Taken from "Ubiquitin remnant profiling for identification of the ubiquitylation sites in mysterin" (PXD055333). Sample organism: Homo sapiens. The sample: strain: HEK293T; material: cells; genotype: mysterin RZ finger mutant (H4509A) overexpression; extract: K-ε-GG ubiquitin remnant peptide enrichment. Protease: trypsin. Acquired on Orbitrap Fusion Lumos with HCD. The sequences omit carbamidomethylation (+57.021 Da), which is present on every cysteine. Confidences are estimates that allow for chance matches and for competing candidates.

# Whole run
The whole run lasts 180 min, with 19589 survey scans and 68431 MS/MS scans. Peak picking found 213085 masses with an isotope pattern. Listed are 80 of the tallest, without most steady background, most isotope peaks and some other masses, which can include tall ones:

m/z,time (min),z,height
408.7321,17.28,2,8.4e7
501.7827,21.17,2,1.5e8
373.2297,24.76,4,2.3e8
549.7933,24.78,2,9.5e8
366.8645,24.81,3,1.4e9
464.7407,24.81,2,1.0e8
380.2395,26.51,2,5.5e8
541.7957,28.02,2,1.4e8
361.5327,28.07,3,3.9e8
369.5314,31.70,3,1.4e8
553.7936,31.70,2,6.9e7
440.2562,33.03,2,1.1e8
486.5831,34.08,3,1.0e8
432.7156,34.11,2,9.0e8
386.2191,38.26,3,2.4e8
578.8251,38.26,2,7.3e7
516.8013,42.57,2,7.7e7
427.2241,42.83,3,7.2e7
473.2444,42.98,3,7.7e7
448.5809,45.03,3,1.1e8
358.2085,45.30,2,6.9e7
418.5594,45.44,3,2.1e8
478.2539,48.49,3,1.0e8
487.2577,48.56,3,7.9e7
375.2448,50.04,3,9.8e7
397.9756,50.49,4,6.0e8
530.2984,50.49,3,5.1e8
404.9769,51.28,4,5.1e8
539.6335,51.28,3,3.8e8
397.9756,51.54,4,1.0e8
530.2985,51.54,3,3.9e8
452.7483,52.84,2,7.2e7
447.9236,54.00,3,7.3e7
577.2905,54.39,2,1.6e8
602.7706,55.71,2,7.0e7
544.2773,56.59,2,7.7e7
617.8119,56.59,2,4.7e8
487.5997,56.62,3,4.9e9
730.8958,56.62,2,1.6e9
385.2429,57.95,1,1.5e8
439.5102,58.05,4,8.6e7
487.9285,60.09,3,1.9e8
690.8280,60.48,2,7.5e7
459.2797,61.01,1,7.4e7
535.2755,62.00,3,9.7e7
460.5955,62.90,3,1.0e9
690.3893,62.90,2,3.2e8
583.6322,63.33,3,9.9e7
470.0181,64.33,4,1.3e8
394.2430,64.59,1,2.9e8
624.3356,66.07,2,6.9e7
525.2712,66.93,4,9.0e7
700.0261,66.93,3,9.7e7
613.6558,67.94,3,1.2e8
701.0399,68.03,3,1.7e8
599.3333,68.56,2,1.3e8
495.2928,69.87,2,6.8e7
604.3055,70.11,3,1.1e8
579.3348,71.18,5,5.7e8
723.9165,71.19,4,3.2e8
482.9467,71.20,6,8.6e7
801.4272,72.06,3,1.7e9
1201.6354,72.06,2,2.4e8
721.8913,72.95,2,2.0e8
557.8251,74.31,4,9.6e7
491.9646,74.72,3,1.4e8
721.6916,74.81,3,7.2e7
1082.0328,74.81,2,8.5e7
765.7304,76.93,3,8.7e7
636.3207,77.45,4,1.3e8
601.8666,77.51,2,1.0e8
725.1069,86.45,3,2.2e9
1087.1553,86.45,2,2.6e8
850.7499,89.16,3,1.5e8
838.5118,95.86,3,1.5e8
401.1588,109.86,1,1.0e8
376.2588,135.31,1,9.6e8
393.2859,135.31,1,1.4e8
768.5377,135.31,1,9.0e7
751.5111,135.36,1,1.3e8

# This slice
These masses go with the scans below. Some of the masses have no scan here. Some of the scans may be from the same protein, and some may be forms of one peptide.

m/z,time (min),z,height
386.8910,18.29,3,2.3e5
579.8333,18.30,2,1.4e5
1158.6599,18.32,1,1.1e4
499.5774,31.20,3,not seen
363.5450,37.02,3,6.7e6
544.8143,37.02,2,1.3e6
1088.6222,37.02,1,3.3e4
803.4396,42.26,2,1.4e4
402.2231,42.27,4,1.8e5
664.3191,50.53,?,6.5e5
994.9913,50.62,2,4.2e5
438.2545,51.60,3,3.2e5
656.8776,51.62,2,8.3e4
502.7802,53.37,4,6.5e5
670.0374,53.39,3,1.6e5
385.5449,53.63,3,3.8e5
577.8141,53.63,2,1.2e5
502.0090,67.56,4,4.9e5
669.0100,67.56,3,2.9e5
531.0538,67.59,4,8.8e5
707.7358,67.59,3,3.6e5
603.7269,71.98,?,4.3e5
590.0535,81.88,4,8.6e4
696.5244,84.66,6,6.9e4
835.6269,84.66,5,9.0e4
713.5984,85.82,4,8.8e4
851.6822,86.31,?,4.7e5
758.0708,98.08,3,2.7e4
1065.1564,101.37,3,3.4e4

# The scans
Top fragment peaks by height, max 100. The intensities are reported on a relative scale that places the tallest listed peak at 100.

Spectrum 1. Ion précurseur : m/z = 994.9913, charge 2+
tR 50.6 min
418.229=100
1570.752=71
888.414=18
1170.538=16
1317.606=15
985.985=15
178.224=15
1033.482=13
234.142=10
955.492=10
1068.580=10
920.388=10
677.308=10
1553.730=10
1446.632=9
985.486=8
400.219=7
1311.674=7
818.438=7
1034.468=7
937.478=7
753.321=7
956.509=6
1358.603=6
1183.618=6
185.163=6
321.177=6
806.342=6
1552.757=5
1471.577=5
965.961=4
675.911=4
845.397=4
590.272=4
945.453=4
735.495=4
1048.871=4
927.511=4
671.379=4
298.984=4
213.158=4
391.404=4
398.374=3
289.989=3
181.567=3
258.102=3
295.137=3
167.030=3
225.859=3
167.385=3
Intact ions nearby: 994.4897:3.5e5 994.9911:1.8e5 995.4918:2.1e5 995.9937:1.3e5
Matched peaks: nothing assigned
Likeliest peptide: unknown

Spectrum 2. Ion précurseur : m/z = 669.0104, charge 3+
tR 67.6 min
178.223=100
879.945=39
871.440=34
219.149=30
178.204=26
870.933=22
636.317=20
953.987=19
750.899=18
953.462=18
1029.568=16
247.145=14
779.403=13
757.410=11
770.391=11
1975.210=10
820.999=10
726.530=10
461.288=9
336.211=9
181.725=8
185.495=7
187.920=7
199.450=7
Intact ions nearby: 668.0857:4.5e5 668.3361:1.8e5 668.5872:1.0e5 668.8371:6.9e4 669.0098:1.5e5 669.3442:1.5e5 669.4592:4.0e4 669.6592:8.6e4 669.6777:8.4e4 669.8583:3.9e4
Matched peaks: 219.149 [a2] | 247.145 [b2] | 750.899 [y11++] | 779.403 [y6] | 870.933 [y13-H2O++] | 871.440 [y13-NH3++] | 879.945 [y13++] | 953.462 [y14++] | 1029.568 [y8]
Likeliest peptide: VFEEK[GG]TQHLQELFSR
Est. probability: 90%
Protein: Probable ATP-dependent RNA helicase DDX20 (DDX20, Q9UHI6)

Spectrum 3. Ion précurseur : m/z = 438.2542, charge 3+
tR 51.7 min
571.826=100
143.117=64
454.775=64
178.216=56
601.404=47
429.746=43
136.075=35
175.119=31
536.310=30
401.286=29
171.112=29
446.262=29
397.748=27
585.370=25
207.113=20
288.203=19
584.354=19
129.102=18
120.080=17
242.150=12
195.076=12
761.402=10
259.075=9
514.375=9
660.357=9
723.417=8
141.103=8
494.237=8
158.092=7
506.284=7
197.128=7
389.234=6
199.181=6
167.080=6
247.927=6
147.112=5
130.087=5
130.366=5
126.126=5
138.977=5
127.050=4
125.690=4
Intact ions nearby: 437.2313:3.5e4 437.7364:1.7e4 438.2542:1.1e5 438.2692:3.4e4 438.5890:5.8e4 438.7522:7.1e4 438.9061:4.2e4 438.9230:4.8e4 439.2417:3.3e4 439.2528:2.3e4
Matched peaks: 136.075 [imm. Y] | 143.117 [a2] | 158.092 [y1-NH3] | 171.112 [b2] | 175.119 [y1] | 242.150 [b3] | 288.203 [y2] | 446.262 [y8-NH3++] | 454.775 [y8++] | 536.310 [y9++] | 571.826 [y10++] | 584.354 [y5] | 723.417 [y6-NH3]
Likeliest peptide: GLAYPARPAQLR
Est. probability: 99%
Protein: LEM domain-containing protein 2 (LEMD2, Q8NC56)

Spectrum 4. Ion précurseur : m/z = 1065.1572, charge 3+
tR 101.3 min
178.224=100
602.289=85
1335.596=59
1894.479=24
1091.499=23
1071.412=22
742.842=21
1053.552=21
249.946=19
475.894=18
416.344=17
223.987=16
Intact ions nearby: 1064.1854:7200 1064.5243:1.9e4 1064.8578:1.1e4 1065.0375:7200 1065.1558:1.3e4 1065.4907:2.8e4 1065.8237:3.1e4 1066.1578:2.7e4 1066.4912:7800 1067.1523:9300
Matched peaks: 602.289 [y5] | 1091.499 [y9] | 1335.596 [y11]
Likeliest peptide: STFFNVLTNSQASAENFPFCTIDPNESR
Est. probability: 60%
Protein: Obg-like ATPase 1 (OLA1, Q9NTK5), if the peptide is right

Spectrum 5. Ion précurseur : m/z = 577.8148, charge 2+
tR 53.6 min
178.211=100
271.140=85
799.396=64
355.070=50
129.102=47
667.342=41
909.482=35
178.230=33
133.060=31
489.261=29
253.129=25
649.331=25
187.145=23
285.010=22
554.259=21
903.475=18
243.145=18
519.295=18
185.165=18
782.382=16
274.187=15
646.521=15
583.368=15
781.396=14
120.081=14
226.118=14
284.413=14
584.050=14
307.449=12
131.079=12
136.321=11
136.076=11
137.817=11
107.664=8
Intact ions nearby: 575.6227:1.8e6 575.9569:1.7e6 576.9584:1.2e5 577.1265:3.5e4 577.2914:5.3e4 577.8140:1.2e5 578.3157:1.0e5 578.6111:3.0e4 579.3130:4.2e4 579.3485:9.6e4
Matched peaks: 120.081 [imm. F] | 133.060 [y1] | 136.076 [imm. Y] | 489.261 [y4] | 519.295 [b3] | 554.259 [int YFDK] | 649.331 [b4-NH3] | 781.396 [b5] | 782.382 [y6-NH3] | 799.396 [y6] | 909.482 [b6]
Likeliest peptide: LK[GG]YFDKLN
Est. probability: 65%
Other candidates: LKYFDK[GG]LN [35%]
The fragments leave the site open.
Protein: Peroxiredoxin-4 (PRDX4, Q13162)

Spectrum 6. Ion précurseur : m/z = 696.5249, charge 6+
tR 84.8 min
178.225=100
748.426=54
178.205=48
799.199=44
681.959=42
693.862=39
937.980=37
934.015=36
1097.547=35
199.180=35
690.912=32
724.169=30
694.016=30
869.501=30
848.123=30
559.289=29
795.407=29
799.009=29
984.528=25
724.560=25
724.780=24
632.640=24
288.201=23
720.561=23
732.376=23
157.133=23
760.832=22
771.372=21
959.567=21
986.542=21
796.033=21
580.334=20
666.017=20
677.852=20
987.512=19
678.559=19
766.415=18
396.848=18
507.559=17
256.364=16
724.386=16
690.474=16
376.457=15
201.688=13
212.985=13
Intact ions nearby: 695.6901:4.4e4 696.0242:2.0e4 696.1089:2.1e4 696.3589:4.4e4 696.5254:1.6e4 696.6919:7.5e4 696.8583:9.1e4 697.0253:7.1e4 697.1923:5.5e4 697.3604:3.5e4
Matched peaks: 157.133 [a2] | 288.201 [y2] | 507.559 [b13+++] | 559.289 [b5] | 690.912 [y11++] | 748.426 [y12++] | 760.832 [b13++] | 771.372 [b7] | 869.501 [y13++] | 934.015 [y14++]
Likeliest peptide: AIMKDPDDHTVCHLLFANQTEK[GG]DILLRPELEELR
Est. probability: 90%
Protein: NADH-cytochrome b5 reductase 3 (CYB5R3, P00387)

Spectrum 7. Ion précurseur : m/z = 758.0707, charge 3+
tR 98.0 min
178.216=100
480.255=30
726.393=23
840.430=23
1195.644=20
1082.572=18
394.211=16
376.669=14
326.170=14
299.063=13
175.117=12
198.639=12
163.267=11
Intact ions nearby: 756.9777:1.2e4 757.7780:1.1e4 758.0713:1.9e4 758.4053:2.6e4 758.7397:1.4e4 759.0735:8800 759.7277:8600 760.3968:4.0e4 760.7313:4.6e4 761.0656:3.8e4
Matched peaks: 175.117 [y1] | 326.170 [b3-H2O] | 480.255 [y4] | 726.393 [y6] | 840.430 [y7] | 1082.572 [y8] | 1195.644 [y9]
Likeliest peptide: LTEQLDTYILK[GG]NFVAFSR
Est. probability: 90%
Protein: Kelch-like protein 22 (KLHL22, Q53GT1)

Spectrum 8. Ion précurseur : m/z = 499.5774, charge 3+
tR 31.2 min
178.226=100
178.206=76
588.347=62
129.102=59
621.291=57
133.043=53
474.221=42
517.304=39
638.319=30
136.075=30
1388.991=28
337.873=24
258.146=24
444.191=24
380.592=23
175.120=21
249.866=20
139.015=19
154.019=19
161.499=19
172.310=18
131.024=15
Matched peaks: 129.102 [y1-H2O] | 133.043 [imm. C(cam)] | 258.146 [y2-NH3] | 474.221 [b4] | 517.304 [y3] | 588.347 [y4] | 621.291 [b5]
Likeliest peptide: KTDEFCQAK[GG]QK
Est. probability: 90%
Protein: LEM domain-containing protein 2 (LEMD2, Q8NC56)

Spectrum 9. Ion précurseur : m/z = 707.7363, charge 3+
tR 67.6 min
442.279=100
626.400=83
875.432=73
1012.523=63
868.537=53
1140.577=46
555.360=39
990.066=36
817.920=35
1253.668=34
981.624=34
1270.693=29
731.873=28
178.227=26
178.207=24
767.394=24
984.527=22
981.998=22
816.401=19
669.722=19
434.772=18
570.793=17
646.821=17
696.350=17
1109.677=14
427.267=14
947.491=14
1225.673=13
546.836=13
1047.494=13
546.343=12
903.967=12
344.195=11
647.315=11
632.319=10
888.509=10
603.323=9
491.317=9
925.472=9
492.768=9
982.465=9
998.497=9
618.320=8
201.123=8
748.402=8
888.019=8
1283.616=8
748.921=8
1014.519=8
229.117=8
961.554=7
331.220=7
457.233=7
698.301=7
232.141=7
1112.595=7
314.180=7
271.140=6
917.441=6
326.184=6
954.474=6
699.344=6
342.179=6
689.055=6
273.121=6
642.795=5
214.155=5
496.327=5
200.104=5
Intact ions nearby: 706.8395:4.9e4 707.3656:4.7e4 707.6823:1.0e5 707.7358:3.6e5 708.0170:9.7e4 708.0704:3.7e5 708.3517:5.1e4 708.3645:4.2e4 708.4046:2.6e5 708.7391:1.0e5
Matched peaks: 200.104 [b3] | 232.141 [y2] | 427.267 [int LK[GG]A] | 434.772 [y7++] | 442.279 [y4] | 457.233 [b9++] | 491.317 [y8++] | 546.836 [y9-NH3++] | 555.360 [y5] | 570.793 [b11++] | 626.400 [y6] | 632.319 [b6] | 748.402 [b13++] | 816.401 [b8] | 868.537 [y7] | 888.019 [y15++] | 961.554 [y16++] | 981.624 [y8] | 984.527 [a10] | 990.066 [y17++] | 1012.523 [b10] | 1109.677 [y9] | 1140.577 [b11] | 1225.673 [a12] | 1253.668 [b12]
Likeliest peptide: AAGFERPSPVQLK[GG]AIPLGR
Est. probability: 99%
Protein: Probable ATP-dependent RNA helicase DDX20 (DDX20, Q9UHI6)

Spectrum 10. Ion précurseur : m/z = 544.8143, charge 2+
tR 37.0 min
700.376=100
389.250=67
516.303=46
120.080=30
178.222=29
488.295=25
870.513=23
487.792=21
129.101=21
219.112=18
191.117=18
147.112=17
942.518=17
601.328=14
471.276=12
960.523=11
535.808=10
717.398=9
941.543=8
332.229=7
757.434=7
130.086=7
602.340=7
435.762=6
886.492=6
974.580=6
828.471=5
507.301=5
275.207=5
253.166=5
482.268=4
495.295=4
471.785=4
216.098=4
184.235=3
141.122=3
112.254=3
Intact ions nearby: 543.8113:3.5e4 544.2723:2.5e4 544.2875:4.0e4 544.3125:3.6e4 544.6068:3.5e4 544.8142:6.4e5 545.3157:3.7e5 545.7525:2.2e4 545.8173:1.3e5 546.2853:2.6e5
Matched peaks: 120.080 [imm. F] | 129.101 [y1-H2O] | 130.086 [y1-NH3] | 147.112 [y1] | 191.117 [a2] | 219.112 [b2] | 389.250 [y2] | 435.762 [y6++] | 471.276 [y7++] | 482.268 [int IRPD] | 488.295 [b4] | 535.808 [precursor-H2O++] | 601.328 [y4] | 700.376 [b6] | 757.434 [y5] | 870.513 [y6] | 941.543 [y7] | 942.518 [b7]
Likeliest peptide: FAIRPDK[GG]K
Est. probability: 99%
Protein: NADH-cytochrome b5 reductase 3 (CYB5R3, P00387)

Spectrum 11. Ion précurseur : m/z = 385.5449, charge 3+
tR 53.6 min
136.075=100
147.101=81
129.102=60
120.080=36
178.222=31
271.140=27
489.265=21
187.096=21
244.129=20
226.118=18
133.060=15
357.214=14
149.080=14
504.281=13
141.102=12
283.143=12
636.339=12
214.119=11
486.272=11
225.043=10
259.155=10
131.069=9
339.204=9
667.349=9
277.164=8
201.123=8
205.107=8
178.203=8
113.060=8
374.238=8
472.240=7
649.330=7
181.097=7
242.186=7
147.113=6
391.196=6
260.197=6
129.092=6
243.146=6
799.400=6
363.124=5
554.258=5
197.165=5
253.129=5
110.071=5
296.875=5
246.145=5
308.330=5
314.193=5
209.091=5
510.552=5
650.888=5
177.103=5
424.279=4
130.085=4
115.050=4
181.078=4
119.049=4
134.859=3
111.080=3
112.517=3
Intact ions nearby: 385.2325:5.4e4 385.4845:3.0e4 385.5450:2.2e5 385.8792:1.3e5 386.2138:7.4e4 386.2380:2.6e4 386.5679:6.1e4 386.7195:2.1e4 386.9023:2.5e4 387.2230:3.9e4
Matched peaks: 115.050 [y1-H2O] | 120.080 [imm. F] | 133.060 [y1] | 136.075 [imm. Y] | 246.145 [y2] | 339.204 [b2-NH3] | 357.214 [y3-NH3] | 374.238 [y3] | 391.196 [b5++] | 472.240 [y4-NH3] | 489.265 [y4] | 504.281 [int FDKL] | 554.258 [int YFDK] | 636.339 [y5] | 649.330 [b4-NH3] | 799.400 [y6]
Likeliest peptide: LK[GG]YFDKLN
Est. probability: 99%
Protein: Peroxiredoxin-4 (PRDX4, Q13162)

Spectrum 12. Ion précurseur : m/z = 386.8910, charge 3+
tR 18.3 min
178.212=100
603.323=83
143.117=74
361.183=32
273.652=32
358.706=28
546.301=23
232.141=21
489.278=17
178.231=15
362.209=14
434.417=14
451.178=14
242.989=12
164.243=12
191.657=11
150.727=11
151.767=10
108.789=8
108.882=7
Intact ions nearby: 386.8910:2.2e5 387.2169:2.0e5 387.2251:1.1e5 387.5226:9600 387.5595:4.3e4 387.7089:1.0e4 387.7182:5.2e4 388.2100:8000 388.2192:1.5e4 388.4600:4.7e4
Matched peaks: 232.141 [y2] | 358.706 [y5++] | 361.183 [y3] | 603.323 [y4]
Likeliest peptide: SVKQIK[GG]EGR
Est. probability: 95%
Other candidates: SVK[GG]QIKEGR [5%]
The fragments leave the site open.
Protein: Cytochrome P450 3A7 (CYP3A7, P24462)

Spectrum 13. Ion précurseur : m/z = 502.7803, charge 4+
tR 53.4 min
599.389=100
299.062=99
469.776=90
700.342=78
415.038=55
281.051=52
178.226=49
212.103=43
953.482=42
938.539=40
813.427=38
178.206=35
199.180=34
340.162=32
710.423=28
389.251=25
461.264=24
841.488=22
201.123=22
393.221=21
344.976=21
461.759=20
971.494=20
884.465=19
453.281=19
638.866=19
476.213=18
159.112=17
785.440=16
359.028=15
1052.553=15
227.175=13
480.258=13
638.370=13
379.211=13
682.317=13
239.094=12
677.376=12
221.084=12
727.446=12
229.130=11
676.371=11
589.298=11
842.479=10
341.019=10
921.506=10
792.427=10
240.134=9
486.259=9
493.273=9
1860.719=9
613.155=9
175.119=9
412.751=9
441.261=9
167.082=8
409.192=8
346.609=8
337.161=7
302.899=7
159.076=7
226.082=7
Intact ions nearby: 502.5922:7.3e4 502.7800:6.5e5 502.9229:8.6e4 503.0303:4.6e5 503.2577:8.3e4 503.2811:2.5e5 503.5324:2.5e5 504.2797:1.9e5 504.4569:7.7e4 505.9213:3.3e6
Matched peaks: 159.076 [int AS] | 212.103 [int PN] | 340.162 [int PNQ] | 379.211 [b4] | 389.251 [y2] | 453.281 [int PLK[GG]] | 461.264 [y7-NH3++] | 469.776 [y7++] | 480.258 [b5] | 599.389 [y4] | 700.342 [b7] | 710.423 [y5-NH3] | 727.446 [y5] | 813.427 [b8] | 841.488 [y6] | 884.465 [b9] | 938.539 [y7] | 953.482 [b10-H2O] | 971.494 [b10] | 1052.553 [b11-H2O]
Likeliest peptide: AAVHTYGIASVPNQPLK[GG]K
Est. probability: 99%
Protein: Probable ATP-dependent RNA helicase DDX20 (DDX20, Q9UHI6)

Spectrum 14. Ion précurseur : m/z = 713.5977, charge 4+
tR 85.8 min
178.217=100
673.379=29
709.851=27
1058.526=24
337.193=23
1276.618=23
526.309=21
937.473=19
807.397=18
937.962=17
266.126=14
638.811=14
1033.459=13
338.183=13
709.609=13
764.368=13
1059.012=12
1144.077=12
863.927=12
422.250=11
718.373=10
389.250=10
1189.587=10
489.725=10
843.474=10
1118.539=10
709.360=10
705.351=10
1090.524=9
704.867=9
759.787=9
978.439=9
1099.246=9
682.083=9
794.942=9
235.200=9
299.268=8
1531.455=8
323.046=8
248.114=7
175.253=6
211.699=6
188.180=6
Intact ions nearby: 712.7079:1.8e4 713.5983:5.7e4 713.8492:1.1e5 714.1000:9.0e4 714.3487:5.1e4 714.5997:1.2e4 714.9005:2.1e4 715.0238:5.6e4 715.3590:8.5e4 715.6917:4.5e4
Matched peaks: 248.114 [b3-H2O] | 266.126 [b3] | 337.193 [y5++] | 338.183 [int LSH] | 389.250 [y3] | 422.250 [y7++] | 489.725 [b11++] | 526.309 [y4] | 638.811 [y11++] | 673.379 [y5] | 807.397 [y14++] | 843.474 [y7] | 863.927 [y15++] | 937.473 [y16++] | 978.439 [b11] | 1033.459 [b21++] | 1058.526 [y19++] | 1118.539 [y9] | 1189.587 [y10] | 1276.618 [y11]
Likeliest peptide: GAHN[Deamidated]GQGLGNAFLSHISACDGIFHLTR
Est. probability: 65%
Other candidates: GAHNGQGLGN[Deamidated]AFLSHISACDGIFHLTR [25%]; GAHNGQ[Deamidated]GLGNAFLSHISACDGIFHLTR [5%]
The fragments leave the site open.
Protein: Obg-like ATPase 1 (OLA1, Q9NTK5)

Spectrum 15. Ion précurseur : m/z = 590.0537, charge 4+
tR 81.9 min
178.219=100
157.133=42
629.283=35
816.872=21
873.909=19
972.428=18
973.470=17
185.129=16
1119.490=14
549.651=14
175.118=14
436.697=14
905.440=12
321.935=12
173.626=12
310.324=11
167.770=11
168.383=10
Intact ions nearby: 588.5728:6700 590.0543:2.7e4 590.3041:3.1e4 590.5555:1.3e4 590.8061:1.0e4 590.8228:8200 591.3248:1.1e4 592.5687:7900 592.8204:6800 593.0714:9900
Matched peaks: 157.133 [a2] | 175.118 [y1] | 185.129 [b2] | 629.283 [y5] | 816.872 [y13++] | 972.428 [y8] | 973.470 [y16++] | 1119.490 [y9]
Likeliest peptide: ALVQSLLAK[GG]EAFDEVDMAHR
Est. probability: 90%
Protein: ADP-ribosylhydrolase ARH3 (ADPRS, Q9NX46)

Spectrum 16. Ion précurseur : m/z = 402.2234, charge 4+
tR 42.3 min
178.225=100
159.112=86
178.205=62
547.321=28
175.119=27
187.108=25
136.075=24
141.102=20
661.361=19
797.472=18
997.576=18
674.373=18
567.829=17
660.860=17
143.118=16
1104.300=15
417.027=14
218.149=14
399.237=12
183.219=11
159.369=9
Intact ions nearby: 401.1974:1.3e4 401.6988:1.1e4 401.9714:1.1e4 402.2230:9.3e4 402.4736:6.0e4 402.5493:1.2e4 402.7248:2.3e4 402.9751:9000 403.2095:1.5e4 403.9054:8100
Matched peaks: 159.112 [a2] | 187.108 [b2] | 218.149 [y2] | 399.237 [y6++] | 547.321 [y4] | 567.829 [y9++] | 660.860 [y11++] | 661.361 [y11++ 13C] | 797.472 [y6] | 997.576 [y8]
Likeliest peptide: VSVADHSLHLSK[GG]AK
Est. probability: 99%
Protein: Peroxiredoxin-4 (PRDX4, Q13162)

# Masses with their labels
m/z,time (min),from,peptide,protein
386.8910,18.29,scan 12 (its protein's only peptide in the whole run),SVKQIK[GG]EGR (site uncertain),CYP3A7 (rests on one peptide)
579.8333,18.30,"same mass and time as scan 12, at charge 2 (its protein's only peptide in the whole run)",SVKQIK[GG]EGR (site uncertain),CYP3A7 (rests on one peptide)
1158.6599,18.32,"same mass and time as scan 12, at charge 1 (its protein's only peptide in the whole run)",SVKQIK[GG]EGR (site uncertain),CYP3A7 (rests on one peptide)
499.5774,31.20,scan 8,KTDEFCQAK[GG]QK,LEMD2
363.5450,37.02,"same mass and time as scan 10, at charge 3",FAIRPDK[GG]K,CYB5R3
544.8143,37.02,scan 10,FAIRPDK[GG]K,CYB5R3
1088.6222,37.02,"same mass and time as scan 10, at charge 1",FAIRPDK[GG]K,CYB5R3
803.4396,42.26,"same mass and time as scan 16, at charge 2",VSVADHSLHLSK[GG]AK,PRDX4
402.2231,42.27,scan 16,VSVADHSLHLSK[GG]AK,PRDX4
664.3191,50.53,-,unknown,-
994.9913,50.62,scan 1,unknown,-
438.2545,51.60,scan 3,GLAYPARPAQLR,LEMD2
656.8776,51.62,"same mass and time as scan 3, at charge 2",GLAYPARPAQLR,LEMD2
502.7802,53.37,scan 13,AAVHTYGIASVPNQPLK[GG]K,DDX20
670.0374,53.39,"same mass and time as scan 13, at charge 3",AAVHTYGIASVPNQPLK[GG]K,DDX20
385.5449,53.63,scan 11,LK[GG]YFDKLN,PRDX4
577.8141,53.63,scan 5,LK[GG]YFDKLN (site uncertain),PRDX4
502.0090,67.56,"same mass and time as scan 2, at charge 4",VFEEK[GG]TQHLQELFSR,DDX20
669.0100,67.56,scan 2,VFEEK[GG]TQHLQELFSR,DDX20
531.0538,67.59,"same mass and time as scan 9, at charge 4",AAGFERPSPVQLK[GG]AIPLGR,DDX20
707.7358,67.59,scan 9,AAGFERPSPVQLK[GG]AIPLGR,DDX20
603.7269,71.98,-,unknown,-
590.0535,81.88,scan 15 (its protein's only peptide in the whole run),ALVQSLLAK[GG]EAFDEVDMAHR,ADPRS (rests on one peptide)
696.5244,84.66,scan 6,AIMKDPDDHTVCHLLFANQTEK[GG]DILLRPELEELR,CYB5R3
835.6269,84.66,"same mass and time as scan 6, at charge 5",AIMKDPDDHTVCHLLFANQTEK[GG]DILLRPELEELR,CYB5R3
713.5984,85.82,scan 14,GAHN[Deamidated]GQGLGNAFLSHISACDGIFHLTR (site uncertain),OLA1
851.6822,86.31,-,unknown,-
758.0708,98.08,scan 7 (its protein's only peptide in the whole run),LTEQLDTYILK[GG]NFVAFSR,KLHL22 (rests on one peptide)
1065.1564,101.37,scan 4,STFFNVLTNSQASAENFPFCTIDPNESR (uncertain),"OLA1, if the peptide is right"

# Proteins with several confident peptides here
- Scans 2, 9 and 13: 3 peptides of Probable ATP-dependent RNA helicase DDX20 (DDX20, Q9UHI6). These scans cover residues 79-97, 292-306 and 457-474 of its 824 residues.
- Scans 3 and 8: 2 peptides of LEM domain-containing protein 2 (LEMD2, Q8NC56). These scans cover residues 119-130 and 256-266 of its 503 residues.
- Scans 5, 11 and 16: 2 peptides of Peroxiredoxin-4 (PRDX4, Q13162). These scans cover residues 67-80 and 264-271 of its 271 residues.
- Scans 6 and 10: 2 peptides of NADH-cytochrome b5 reductase 3 (CYB5R3, P00387). These scans cover residues 157-164 and 193-226 of its 301 residues.